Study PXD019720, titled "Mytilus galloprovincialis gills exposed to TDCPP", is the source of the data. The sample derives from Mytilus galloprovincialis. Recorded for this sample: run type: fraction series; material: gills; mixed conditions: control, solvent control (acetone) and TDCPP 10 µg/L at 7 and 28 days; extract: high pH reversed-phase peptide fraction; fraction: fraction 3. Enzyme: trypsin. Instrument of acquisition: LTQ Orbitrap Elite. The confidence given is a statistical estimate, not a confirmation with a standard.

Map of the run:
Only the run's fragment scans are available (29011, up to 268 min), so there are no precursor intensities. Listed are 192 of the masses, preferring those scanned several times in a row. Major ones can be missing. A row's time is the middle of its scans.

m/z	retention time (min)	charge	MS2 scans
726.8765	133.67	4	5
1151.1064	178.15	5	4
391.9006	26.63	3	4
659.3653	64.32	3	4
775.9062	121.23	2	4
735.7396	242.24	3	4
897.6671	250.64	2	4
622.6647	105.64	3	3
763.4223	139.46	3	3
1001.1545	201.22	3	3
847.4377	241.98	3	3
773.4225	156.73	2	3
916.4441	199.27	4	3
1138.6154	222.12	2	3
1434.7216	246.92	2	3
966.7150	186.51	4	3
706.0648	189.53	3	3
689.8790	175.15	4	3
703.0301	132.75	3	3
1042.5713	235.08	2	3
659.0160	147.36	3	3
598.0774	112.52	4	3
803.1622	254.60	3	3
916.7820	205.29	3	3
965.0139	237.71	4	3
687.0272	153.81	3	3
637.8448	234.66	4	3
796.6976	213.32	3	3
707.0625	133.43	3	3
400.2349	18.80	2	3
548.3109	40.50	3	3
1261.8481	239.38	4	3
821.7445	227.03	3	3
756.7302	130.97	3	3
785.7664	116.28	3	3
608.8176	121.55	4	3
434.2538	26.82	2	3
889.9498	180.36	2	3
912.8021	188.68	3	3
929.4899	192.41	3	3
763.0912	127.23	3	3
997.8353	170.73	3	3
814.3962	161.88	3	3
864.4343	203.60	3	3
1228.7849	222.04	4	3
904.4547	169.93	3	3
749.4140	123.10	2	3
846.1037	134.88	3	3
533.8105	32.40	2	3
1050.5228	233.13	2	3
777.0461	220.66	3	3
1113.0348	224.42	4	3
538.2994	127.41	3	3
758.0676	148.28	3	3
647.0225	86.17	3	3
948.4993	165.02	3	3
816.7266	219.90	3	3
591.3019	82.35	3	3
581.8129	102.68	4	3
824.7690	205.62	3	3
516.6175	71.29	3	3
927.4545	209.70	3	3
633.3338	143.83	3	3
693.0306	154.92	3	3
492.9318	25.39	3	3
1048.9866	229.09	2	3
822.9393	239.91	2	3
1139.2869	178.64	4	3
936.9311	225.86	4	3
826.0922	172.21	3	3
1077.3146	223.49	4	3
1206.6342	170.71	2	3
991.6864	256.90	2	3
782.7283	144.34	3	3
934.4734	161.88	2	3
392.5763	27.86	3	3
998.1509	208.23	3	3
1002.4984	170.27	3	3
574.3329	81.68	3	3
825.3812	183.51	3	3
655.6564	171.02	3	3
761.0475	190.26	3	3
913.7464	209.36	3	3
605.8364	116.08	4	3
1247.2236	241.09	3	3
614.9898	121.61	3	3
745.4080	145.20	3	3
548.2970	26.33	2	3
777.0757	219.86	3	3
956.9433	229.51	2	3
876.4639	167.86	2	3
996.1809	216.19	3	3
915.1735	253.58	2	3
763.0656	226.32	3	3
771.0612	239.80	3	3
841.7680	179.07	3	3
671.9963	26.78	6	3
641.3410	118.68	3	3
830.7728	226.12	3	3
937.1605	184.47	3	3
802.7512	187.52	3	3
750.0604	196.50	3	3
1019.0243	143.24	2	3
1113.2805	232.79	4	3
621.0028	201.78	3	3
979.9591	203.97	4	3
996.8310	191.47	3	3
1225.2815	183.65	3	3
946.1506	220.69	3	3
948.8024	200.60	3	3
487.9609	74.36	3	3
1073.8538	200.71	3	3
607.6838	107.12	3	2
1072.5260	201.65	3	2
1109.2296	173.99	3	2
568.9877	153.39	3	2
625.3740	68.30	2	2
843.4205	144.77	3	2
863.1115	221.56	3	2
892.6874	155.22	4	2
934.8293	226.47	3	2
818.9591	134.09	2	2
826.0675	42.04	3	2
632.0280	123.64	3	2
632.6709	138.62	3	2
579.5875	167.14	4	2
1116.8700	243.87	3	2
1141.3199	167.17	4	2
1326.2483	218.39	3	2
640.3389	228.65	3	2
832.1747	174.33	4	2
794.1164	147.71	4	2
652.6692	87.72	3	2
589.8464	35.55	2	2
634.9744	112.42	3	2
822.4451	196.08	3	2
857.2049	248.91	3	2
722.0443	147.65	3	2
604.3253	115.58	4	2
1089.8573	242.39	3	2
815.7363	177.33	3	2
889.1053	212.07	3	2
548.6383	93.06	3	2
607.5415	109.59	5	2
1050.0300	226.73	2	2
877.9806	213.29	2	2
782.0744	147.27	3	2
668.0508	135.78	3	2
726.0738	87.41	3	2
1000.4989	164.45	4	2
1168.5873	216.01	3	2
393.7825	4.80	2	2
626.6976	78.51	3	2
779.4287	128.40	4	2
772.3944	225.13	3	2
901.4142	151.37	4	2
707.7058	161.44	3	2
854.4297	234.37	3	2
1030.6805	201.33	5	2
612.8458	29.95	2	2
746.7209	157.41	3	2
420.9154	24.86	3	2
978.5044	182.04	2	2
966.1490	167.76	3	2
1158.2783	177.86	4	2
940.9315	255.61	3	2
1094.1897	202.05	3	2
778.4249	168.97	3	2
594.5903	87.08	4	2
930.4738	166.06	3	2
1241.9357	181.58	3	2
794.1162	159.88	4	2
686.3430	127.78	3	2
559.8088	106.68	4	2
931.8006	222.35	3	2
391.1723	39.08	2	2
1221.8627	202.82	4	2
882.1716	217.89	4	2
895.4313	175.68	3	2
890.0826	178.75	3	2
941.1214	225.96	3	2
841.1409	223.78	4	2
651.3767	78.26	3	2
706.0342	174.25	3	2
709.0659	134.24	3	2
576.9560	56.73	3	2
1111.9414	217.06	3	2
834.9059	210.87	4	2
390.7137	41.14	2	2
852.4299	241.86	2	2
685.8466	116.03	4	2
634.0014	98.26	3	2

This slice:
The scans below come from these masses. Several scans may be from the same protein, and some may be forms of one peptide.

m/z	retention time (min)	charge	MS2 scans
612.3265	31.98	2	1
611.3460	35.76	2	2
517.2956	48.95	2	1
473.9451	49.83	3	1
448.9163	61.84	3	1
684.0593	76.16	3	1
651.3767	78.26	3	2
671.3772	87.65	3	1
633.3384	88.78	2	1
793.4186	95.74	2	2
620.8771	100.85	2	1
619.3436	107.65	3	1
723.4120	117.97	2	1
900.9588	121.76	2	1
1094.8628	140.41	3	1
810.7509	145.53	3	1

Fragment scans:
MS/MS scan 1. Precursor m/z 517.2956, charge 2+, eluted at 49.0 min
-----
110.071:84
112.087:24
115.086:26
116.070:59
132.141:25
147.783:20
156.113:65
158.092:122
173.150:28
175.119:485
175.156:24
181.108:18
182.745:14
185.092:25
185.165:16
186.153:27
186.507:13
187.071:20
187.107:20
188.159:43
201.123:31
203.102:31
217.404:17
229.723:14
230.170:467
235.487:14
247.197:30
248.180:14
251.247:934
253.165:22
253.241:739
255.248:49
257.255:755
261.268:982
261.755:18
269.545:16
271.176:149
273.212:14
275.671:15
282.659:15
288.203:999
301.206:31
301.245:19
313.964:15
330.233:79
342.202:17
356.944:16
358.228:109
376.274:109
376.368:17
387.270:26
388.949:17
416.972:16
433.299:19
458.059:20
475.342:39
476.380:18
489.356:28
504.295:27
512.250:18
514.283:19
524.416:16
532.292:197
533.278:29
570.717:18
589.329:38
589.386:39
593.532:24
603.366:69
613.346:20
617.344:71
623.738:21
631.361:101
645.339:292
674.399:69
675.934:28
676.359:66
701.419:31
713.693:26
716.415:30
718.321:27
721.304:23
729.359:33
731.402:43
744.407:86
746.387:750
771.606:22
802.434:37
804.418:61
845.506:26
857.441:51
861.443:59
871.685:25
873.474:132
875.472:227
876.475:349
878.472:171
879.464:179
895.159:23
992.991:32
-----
Top hit: (tmt)-QSSVDLR
Probability correct: 0.75
Not ruled out: none close
Protein: Tektin (MGAL_10B025588, A0A8B6GPN2), if the peptide is right
Peak assignments:
175.119	y1
288.203	y2
589.329	y5
676.359	y6
358.228	b1
532.292	b3
631.361	b4
746.387	b5
158.092	y1-NH3
271.176	y2-NH3
514.283	b3-H2O
613.346	b4-H2O
729.359	b5-NH3
330.233	a1
504.295	a3
603.366	a4
112.087	Imm-R-NH3
230.170	tag ion

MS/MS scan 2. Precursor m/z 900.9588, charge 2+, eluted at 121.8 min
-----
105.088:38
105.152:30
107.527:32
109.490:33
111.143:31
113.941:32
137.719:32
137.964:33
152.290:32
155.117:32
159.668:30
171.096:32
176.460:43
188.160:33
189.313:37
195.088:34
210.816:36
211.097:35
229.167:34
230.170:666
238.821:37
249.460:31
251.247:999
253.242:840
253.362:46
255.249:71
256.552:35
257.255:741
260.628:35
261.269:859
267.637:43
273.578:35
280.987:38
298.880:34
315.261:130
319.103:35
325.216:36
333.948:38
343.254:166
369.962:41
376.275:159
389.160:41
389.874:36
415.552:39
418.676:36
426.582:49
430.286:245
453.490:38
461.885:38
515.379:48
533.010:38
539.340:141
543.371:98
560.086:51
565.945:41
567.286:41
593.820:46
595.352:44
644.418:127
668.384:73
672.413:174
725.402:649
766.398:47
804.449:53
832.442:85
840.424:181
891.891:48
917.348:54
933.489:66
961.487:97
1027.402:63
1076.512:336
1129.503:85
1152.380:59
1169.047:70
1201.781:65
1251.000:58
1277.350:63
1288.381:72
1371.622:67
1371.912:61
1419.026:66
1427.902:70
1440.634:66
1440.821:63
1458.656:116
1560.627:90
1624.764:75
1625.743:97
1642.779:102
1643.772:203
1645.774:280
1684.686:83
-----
Top hit: (tmt)-LSLEC(cam)EN(deam)GEYK(tmt)
Probability correct: 0.99
Not ruled out: none close
Protein: Elongation factor 1 alpha-like protein (MGAL_10B005980, A0A8B6H473)
Peak assignments:
376.275	y1
539.340	y2
668.384	y3
725.402	y4
840.424	y5
1129.503	y7
1371.622	y9
1458.656	y10
343.254	b1
430.286	b2
543.371	b3
672.413	b4
832.442	b5
961.487	b6
1076.512	b7
315.261	a1
515.379	a3
644.418	a4
804.449	a5
933.489	a6
230.170	tag ion

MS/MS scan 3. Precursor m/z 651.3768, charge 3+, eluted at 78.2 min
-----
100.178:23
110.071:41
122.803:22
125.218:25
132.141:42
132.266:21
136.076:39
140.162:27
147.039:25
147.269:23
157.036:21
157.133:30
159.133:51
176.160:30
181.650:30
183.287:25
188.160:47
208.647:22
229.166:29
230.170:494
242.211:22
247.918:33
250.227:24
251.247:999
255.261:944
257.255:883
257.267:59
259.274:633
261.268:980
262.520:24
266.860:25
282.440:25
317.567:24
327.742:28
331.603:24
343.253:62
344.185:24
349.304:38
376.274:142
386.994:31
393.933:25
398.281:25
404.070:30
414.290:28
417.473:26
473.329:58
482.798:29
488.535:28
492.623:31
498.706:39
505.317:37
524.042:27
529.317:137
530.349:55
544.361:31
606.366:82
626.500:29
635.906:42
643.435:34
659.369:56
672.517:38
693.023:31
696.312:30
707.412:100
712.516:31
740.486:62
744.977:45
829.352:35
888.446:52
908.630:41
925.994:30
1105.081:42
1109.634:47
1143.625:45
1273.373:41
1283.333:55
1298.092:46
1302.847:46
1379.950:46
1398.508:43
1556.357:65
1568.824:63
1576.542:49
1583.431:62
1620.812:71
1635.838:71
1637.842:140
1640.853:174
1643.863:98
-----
Top hit: (tmt)-LADETEK(tmt)TTEK(tmt)
Probability correct: 0.90
Not ruled out: none close
Protein: Tektin (MGAL_10B025588, A0A8B6GPN2)
Peak assignments:
376.274	y1
505.317	y2
606.366	y3
707.412	y4
343.253	b1
414.290	b2
529.317	b3
888.446	b6
230.170	tag ion

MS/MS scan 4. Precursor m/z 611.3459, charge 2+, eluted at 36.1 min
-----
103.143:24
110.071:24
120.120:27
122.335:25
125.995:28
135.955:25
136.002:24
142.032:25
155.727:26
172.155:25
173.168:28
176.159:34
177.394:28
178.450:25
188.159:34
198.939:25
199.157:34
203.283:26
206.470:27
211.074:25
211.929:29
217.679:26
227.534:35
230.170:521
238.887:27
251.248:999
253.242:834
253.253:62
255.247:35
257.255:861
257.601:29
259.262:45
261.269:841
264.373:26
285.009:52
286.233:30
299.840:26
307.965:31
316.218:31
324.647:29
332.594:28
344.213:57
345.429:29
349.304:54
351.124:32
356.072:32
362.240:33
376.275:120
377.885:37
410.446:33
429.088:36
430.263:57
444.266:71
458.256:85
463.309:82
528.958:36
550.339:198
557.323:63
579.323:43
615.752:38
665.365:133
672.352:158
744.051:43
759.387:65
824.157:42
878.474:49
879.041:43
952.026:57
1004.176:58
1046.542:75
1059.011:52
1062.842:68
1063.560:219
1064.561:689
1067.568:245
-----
Top hit: (tmt)-NNVDSSK(tmt)
Probability correct: 0.90
Not ruled out: none close
Protein: LDLR chaperone MESD (MGAL_10B049479, A0A8B6DAX4)
Peak assignments:
376.275	y1
463.309	y2
550.339	y3
665.365	y4
878.474	y6
344.213	b1
458.256	b2
557.323	b3
672.352	b4
759.387	b5
316.218	a1
430.263	a2
230.170	tag ion

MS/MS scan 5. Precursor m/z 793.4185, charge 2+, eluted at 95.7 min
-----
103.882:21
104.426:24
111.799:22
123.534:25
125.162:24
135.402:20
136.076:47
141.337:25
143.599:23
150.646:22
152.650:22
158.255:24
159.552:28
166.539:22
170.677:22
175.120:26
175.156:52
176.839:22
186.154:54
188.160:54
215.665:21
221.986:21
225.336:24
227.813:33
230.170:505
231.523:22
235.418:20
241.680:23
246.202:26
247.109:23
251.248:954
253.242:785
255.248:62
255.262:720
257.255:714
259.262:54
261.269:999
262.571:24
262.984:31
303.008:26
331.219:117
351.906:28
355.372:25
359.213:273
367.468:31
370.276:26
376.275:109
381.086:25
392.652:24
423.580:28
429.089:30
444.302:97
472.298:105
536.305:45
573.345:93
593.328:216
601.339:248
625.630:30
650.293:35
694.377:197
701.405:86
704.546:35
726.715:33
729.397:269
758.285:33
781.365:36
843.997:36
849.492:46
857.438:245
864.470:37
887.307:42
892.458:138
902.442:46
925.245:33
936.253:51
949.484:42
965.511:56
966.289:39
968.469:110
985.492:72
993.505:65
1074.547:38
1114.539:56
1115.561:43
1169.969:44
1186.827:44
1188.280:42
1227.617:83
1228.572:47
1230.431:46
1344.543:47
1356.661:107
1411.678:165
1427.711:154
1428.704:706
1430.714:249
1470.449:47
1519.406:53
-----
Top hit: (tmt)-ELEQYTGC(cam)K(tmt)
Probability correct: 0.99
Not ruled out: none close
Protein: Protein quaking (MGAL_10B065331, A0A8B6ERZ5)
Peak assignments:
376.275	y1
536.305	y2
593.328	y3
694.377	y4
857.438	y5
985.492	y6
1114.539	y7
1227.617	y8
359.213	b1
472.298	b2
601.339	b3
729.397	b4
892.458	b5
993.505	b6
968.469	y6-NH3
331.219	a1
444.302	a2
573.345	a3
701.405	a4
864.470	a5
965.511	a6
136.076	Imm-Y
230.170	tag ion

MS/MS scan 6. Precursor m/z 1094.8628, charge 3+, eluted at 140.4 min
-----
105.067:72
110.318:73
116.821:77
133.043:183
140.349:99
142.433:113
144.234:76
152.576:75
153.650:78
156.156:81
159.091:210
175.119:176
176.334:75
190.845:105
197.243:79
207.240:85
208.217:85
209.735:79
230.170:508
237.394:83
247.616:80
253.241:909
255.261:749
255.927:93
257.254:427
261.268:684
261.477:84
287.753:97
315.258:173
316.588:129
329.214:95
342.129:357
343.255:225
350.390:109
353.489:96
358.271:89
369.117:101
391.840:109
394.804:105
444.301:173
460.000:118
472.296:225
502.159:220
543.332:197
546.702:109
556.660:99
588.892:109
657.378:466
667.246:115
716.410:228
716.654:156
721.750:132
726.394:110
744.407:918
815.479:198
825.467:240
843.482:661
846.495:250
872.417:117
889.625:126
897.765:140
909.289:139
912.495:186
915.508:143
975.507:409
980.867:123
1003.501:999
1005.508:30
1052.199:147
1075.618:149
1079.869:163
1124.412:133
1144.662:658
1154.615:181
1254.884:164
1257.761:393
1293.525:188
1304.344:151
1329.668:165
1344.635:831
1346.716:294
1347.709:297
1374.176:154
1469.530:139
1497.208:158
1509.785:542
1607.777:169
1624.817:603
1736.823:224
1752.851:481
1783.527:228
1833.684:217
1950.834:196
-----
Top hit: (tmt)-IEANSVC(cam)PEDWQDYSDANINK(tmt)AER
Probability correct: 0.99
Not ruled out: none close
Protein: Tektin (MGAL_10B025588, A0A8B6GPN2)
Peak assignments:
175.119	y1
846.495	y5
1144.662	y8
1346.716	y10
1509.785	y11
1624.817	y12
1752.851	y13
343.255	b1
472.296	b2
543.332	b3
657.378	b4
744.407	b5
843.482	b6
1003.501	b7
1344.635	b10
1607.777	y12-NH3
726.394	b5-H2O
825.467	b6-H2O
315.258	a1
444.301	a2
716.410	a5
815.479	a6
975.507	a7
342.129	PED internal
502.159	C(cam)PED internal
133.043	Imm-C(cam)
159.091	Imm-W
230.170	tag ion
1347.709	y10 isotope

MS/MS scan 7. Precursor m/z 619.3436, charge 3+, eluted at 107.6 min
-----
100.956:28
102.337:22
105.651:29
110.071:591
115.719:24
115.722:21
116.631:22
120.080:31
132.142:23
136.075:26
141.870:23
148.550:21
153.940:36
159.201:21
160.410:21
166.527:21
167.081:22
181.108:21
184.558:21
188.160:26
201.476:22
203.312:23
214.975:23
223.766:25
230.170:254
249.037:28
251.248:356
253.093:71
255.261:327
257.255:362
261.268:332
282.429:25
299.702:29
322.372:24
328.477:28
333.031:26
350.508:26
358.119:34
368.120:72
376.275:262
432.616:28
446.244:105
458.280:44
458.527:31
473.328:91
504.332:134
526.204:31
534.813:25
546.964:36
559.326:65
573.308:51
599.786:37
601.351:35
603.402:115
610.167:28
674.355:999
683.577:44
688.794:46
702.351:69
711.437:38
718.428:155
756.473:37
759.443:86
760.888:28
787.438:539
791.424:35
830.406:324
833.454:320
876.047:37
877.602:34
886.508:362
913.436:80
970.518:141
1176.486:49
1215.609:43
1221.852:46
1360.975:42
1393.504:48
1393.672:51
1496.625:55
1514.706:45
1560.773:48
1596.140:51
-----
Top hit: (tmt)-TDIDLVHDDVQK(tmt)
Probability correct: 0.99
Not ruled out: none close
Protein: Tektin (MGAL_10B025588, A0A8B6GPN2)
Peak assignments:
376.275	y1
504.332	y2
603.402	y3
718.428	y4
833.454	y5
970.518	y6
446.244	b2
559.326	b3
674.355	b4
787.438	b5
886.508	b6
759.443	a5
253.093	HD internal
368.120	HDD internal
110.071	Imm-H
230.170	tag ion

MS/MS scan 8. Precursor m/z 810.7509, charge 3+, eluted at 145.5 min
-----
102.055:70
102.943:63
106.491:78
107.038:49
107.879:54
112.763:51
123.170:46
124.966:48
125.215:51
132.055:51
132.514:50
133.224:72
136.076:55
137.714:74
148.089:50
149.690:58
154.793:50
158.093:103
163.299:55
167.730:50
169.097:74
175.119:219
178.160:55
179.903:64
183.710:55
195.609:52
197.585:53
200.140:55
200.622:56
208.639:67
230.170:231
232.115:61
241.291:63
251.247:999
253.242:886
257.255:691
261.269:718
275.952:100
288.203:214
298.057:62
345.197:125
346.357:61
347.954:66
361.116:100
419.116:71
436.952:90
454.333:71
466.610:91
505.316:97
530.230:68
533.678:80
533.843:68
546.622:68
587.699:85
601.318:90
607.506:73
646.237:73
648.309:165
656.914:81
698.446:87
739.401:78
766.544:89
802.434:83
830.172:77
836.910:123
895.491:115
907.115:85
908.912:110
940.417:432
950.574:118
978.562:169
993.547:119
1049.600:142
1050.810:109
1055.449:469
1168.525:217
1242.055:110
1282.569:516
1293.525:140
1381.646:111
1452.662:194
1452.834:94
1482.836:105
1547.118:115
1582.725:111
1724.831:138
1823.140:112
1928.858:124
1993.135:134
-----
Top hit: (tmt)-DK(tmt)FEAVNIDEYC(cam)AELR
Probability correct: 0.99
Not ruled out: none close
Protein: Tektin (MGAL_10B025588, A0A8B6GPN2)
Peak assignments:
175.119	y1
288.203	y2
648.309	y5
940.417	y7
1055.449	y8
1168.525	y9
1282.569	y10
1381.646	y11
1452.662	y12
345.197	b1
978.562	b4
1049.600	b5
158.093	y1-NH3
950.574	a4
361.116	C(cam)AE internal
102.055	Imm-E
136.076	Imm-Y
230.170	tag ion

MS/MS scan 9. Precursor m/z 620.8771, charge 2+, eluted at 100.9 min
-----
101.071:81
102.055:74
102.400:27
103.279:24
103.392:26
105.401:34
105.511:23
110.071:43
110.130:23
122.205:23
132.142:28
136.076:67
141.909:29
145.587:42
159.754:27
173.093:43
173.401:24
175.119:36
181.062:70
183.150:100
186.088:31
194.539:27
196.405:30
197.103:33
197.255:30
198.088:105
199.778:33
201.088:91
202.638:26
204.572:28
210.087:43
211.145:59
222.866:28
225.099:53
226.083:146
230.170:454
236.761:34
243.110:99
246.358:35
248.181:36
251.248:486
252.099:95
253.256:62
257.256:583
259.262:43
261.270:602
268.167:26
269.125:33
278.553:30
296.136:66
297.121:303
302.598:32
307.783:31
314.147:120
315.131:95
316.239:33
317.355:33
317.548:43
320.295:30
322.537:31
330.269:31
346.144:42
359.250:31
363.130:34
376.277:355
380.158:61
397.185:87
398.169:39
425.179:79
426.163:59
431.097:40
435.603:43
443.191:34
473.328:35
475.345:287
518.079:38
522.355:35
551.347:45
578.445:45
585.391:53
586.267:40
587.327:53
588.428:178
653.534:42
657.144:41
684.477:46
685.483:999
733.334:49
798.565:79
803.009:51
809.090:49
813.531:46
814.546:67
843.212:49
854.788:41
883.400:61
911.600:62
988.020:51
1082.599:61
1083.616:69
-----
Top hit: QNAELPLVK(tmt)
Probability correct: 0.99
Not ruled out: none close
Protein: Elongation factor 1 alpha-like protein (MGAL_10B005980, A0A8B6H473)
Peak assignments:
376.277	y1
475.345	y2
588.428	y3
685.483	y4
798.565	y5
243.110	b2
314.147	b3
443.191	b4
359.250	y1-NH3
225.099	b2-H2O
226.083	b2-NH3
296.136	b3-H2O
297.121	b3-NH3
425.179	b4-H2O
426.163	b4-NH3
101.071	a1
315.131	NAE internal
102.055	Imm-E
230.170	tag ion

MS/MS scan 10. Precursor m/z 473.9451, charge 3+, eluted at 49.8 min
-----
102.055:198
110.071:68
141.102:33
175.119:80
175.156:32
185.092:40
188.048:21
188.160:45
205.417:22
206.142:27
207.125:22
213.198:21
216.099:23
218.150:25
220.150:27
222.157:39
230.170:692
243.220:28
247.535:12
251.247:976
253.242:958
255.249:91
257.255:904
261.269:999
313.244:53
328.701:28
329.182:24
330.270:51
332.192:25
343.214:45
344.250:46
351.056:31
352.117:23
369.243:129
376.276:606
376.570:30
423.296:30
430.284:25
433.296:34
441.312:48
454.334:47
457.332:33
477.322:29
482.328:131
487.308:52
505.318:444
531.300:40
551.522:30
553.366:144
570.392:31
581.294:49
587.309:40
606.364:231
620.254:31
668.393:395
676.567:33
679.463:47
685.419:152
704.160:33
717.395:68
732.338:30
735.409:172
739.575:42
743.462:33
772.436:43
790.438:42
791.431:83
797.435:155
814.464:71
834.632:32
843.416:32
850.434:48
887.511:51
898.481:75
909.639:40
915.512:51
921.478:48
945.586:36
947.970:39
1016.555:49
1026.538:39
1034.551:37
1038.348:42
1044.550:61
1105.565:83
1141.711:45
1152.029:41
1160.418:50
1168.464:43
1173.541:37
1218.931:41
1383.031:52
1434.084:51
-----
Top hit: (tmt)-RLADETEK(tmt)
Probability correct: 0.99
Not ruled out: none close
Protein: Tektin (MGAL_10B025588, A0A8B6GPN2)
Peak assignments:
376.276	y1
505.318	y2
606.364	y3
735.409	y4
850.434	y5
921.478	y6
1034.551	y7
570.392	b3
685.419	b4
343.214	b4++
814.464	b5
915.512	b6
1044.550	b7
487.308	y2-H2O
717.395	y4-H2O
1016.555	y7-H2O
482.328	b2-NH3
553.366	b3-NH3
668.393	b4-NH3
797.435	b5-NH3
898.481	b6-NH3
1026.538	b7-H2O
887.511	a6
102.055	Imm-E
230.170	tag ion

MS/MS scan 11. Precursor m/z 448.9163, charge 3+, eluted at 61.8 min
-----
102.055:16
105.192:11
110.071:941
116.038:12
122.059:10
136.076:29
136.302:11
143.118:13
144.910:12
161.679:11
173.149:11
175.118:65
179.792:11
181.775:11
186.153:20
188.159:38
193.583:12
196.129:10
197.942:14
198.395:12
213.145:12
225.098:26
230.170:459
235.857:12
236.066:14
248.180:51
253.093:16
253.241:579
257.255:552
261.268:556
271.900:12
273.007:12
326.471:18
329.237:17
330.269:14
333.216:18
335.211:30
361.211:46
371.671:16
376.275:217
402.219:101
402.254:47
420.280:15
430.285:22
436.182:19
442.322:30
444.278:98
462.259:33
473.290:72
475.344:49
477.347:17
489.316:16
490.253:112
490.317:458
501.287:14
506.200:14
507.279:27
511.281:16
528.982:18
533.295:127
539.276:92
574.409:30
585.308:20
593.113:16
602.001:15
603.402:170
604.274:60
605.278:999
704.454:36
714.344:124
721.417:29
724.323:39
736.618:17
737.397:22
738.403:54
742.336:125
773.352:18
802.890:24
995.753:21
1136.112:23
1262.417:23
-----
Top hit: (tmt)-MEDHLNK(tmt)
Probability correct: 0.99
Not ruled out: none close
Protein: Tektin (MGAL_10B025588, A0A8B6GPN2)
Peak assignments:
376.275	y1
490.317	y2
603.402	y3
361.211	b1
490.253	b2
605.278	b3
742.336	b4
371.671	b4++
473.290	y2-NH3
724.323	b4-H2O
333.216	a1
462.259	a2
714.344	a4
225.098	DH-CO internal
253.093	DH internal
102.055	Imm-E
110.071	Imm-H
230.170	tag ion

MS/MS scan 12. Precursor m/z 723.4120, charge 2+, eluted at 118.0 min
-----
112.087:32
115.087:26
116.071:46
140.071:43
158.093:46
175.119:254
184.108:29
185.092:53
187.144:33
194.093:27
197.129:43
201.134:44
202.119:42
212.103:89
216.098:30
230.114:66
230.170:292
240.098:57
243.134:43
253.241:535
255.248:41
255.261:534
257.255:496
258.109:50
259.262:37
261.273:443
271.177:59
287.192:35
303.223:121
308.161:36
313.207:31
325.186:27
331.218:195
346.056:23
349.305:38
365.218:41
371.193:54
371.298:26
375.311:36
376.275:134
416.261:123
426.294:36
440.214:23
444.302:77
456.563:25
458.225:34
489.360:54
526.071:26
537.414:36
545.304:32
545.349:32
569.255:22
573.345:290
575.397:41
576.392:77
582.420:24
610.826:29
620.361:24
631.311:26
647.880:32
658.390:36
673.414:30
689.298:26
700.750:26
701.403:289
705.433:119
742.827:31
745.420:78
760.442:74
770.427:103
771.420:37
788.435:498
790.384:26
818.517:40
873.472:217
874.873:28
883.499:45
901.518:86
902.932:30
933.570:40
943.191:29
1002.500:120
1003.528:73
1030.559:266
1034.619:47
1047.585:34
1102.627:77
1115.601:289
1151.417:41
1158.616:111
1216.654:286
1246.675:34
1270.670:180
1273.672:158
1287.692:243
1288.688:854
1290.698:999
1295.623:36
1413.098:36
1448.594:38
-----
Top hit: (tmt)-TLEQSIEQIR
Probability correct: 0.99
Not ruled out: none close
Protein: Tektin (MGAL_10B025588, A0A8B6GPN2)
Peak assignments:
175.119	y1
416.261	y3
545.304	y4
658.390	y5
745.420	y6
873.472	y7
1115.601	y9
331.218	b1
444.302	b2
573.345	b3
701.403	b4
788.435	b5
901.518	b6
1030.559	b7
1158.616	b8
158.093	y1-NH3
271.177	y2-NH3
426.294	b2-H2O
770.427	b5-H2O
303.223	a1
545.349	a3
760.442	a5
371.193	LEQ internal
458.225	LEQS internal
112.087	Imm-R-NH3
230.170	tag ion

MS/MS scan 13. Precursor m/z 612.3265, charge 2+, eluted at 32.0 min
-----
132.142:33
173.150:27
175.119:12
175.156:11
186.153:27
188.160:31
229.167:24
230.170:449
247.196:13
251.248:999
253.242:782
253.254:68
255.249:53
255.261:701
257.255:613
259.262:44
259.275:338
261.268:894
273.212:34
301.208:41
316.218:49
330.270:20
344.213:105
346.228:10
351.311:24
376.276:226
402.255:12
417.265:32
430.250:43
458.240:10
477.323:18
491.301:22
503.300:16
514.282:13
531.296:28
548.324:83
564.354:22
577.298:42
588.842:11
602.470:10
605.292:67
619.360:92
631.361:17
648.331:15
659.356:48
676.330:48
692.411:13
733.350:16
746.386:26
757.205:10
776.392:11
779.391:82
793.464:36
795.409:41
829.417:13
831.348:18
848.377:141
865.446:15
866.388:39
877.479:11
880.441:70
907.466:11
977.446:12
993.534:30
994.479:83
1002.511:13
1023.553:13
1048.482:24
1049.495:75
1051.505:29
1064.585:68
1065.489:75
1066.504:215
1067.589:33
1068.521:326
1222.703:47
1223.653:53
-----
Top hit: (tmt)-NTC(cam)AGDK(tmt)
Probability correct: 0.90
Not ruled out: none close
Protein: Serine hydroxymethyltransferase (MGAL_10B048734, A0A8B6GKD8)
Peak assignments:
376.276	y1
491.301	y2
548.324	y3
619.360	y4
779.391	y5
880.441	y6
344.213	b1
605.292	b3
676.330	b4
733.350	b5
848.377	b6
531.296	y3-NH3
831.348	b6-NH3
316.218	a1
417.265	a2
577.298	a3
648.331	a4
1223.653	precursor
230.170	tag ion
Apparently also in the isolation window: (tmt)-AETQSTK(tmt) [z=2] - b2 430.250, y2 477.323, y3 564.354, b4 659.356, y4 692.411, b5 746.386, y5 793.464

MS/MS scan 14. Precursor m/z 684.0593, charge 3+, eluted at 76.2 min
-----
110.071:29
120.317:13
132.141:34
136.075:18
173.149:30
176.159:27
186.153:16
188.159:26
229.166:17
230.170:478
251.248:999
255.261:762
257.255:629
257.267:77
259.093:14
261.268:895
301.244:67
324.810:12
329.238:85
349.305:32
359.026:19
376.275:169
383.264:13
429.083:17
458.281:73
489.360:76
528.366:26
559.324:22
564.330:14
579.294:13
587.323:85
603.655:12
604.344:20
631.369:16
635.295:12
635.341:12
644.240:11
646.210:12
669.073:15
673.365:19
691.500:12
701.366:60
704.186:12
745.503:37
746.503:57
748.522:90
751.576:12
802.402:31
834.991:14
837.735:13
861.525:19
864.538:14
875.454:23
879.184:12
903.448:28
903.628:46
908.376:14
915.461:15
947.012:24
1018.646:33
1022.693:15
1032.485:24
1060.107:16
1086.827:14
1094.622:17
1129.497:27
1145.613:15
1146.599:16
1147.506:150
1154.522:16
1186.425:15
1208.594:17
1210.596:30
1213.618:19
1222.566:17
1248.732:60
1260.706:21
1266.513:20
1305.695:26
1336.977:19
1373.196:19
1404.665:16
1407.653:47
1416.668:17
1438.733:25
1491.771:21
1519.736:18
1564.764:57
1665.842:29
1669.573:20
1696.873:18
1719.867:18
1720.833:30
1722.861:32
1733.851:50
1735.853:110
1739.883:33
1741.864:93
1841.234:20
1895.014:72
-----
Top hit: (tmt)-VEENTTEDGK(tmt)IK(tmt)
Probability correct: 0.90
Not ruled out: none close
Protein: 6-phosphofructokinase (MGAL_10B043406, A0A8B6H944)
Peak assignments:
376.275	y1
489.360	y2
903.628	y4
1018.646	y5
1248.732	y7
329.238	b1
458.281	b2
587.323	b3
701.366	b4
802.402	b5
903.448	b6
1032.485	b7
1147.506	b8
1129.497	b8-H2O
301.244	a1
559.324	a3
673.365	a4
230.170	tag ion

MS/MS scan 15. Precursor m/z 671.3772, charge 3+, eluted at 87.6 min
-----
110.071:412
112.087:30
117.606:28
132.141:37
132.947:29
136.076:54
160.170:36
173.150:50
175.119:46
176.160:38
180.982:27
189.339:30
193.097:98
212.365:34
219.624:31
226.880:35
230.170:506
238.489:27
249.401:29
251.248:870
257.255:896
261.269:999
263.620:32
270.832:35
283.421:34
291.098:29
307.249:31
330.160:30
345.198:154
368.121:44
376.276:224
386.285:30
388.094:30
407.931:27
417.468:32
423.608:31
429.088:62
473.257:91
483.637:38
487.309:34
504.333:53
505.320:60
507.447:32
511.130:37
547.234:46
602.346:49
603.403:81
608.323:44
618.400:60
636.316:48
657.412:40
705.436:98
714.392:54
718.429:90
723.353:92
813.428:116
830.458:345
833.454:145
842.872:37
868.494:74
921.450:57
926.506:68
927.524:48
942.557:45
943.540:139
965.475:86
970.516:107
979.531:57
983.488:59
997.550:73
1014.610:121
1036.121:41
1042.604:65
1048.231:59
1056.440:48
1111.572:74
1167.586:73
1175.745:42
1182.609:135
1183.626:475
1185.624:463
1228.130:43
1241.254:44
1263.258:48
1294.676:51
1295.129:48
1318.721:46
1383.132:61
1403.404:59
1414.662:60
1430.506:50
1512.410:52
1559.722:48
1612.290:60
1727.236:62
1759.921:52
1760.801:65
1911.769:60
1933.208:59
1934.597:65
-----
Compared with scan 7, this peptide measures about 156.10 Da heavier. Shared peaks include scan 7's y1, y2, y3, y4, y5 and y6. Moved by the same mass: scan 7's b2 to 602.346 (b3 here), b4 to 830.458 (b5 here), b5 to 943.540 (b6 here), b6 to 1042.604 (b7 here).
Top hit: (tmt)-RTDIDLVHDDVQK(tmt)
Probability correct: 0.99
Not ruled out: none close
Protein: Tektin (MGAL_10B025588, A0A8B6GPN2)
Peak assignments:
376.276	y1
504.333	y2
603.403	y3
718.429	y4
833.454	y5
970.516	y6
602.346	b3
830.458	b5
943.540	b6
1042.604	b7
1294.676	b9
813.428	b5-NH3
926.506	b6-NH3
1014.610	a7
110.071	Imm-H
112.087	Imm-R-NH3
230.170	tag ion

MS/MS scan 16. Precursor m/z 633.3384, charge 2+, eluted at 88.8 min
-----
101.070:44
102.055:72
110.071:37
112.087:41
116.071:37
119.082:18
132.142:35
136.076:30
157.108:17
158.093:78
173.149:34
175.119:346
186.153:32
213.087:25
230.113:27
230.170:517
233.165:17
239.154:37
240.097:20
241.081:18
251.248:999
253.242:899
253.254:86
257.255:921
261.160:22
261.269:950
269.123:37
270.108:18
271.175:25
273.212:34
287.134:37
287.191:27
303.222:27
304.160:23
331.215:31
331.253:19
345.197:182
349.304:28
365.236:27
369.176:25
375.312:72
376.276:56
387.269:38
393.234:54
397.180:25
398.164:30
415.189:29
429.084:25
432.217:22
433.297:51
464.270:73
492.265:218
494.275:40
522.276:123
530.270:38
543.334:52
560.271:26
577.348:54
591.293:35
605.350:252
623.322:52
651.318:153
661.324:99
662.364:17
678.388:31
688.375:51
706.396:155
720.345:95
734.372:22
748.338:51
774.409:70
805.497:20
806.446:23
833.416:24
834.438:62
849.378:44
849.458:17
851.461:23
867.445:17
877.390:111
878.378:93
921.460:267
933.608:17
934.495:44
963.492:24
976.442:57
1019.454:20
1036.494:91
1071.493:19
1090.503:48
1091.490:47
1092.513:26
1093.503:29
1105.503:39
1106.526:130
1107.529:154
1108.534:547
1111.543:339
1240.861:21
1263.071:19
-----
Top hit: (tmt)-DFLTQQER
Probability correct: 0.99
Not ruled out: none close
Protein: LDLR chaperone MESD (MGAL_10B049479, A0A8B6DAX4)
Peak assignments:
175.119	y1
304.160	y2
432.217	y3
560.271	y4
661.324	y5
774.409	y6
345.197	b1
492.265	b2
605.350	b3
706.396	b4
157.108	y1-H2O
158.093	y1-NH3
287.134	y2-NH3
415.189	y3-NH3
464.270	a2
577.348	a3
101.070	Imm-Q
102.055	Imm-E
112.087	Imm-R-NH3
230.170	tag ion

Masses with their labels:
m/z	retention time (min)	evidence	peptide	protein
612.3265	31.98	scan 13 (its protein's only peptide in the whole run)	(tmt)-NTC(cam)AGDK(tmt)	Serine hydroxymethyltransferase (A0A8B6GKD8) (rests on one peptide)
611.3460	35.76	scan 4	(tmt)-NNVDSSK(tmt)	LDLR chaperone MESD (A0A8B6DAX4)
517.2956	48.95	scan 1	(tmt)-QSSVDLR (uncertain)	Tektin (A0A8B6GPN2), if the peptide is right
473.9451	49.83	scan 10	(tmt)-RLADETEK(tmt)	Tektin (A0A8B6GPN2)
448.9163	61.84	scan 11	(tmt)-MEDHLNK(tmt)	Tektin (A0A8B6GPN2)
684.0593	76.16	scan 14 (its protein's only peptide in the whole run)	(tmt)-VEENTTEDGK(tmt)IK(tmt)	6-phosphofructokinase (A0A8B6H944) (rests on one peptide)
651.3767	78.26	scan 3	(tmt)-LADETEK(tmt)TTEK(tmt)	Tektin (A0A8B6GPN2)
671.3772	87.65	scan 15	(tmt)-RTDIDLVHDDVQK(tmt)	Tektin (A0A8B6GPN2)
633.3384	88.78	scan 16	(tmt)-DFLTQQER	LDLR chaperone MESD (A0A8B6DAX4)
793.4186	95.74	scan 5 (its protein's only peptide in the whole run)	(tmt)-ELEQYTGC(cam)K(tmt)	Protein quaking (A0A8B6ERZ5) (rests on one peptide)
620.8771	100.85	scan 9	QNAELPLVK(tmt)	Elongation factor 1 alpha-like protein (A0A8B6H473)
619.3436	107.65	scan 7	(tmt)-TDIDLVHDDVQK(tmt)	Tektin (A0A8B6GPN2)
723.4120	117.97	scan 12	(tmt)-TLEQSIEQIR	Tektin (A0A8B6GPN2)
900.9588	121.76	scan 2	(tmt)-LSLEC(cam)EN(deam)GEYK(tmt)	Elongation factor 1 alpha-like protein (A0A8B6H473)
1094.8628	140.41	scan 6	(tmt)-IEANSVC(cam)PEDWQDYSDANINK(tmt)AER	Tektin (A0A8B6GPN2)
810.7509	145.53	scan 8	(tmt)-DK(tmt)FEAVNIDEYC(cam)AELR	Tektin (A0A8B6GPN2)

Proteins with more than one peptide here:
- Scans 2 and 9: 2 peptides of Elongation factor 1 alpha-like protein (MGAL_10B005980, A0A8B6H473). These scans cover residues 531-541 and 575-583 of its 589 residues.
- Scans 3, 6, 7, 8, 10, 11, 12 and 15: 8 peptides of Tektin (MGAL_10B025588, A0A8B6GPN2). These scans cover residues 43-54, 122-134, 153-162, 177-192, 207-230 and 278-284 of its 402 residues. Scan 1 may belong here too.
- Scans 4 and 16: 2 peptides of LDLR chaperone MESD (MGAL_10B049479, A0A8B6DAX4). These scans cover residues 166-173 and 199-205 of its 240 residues.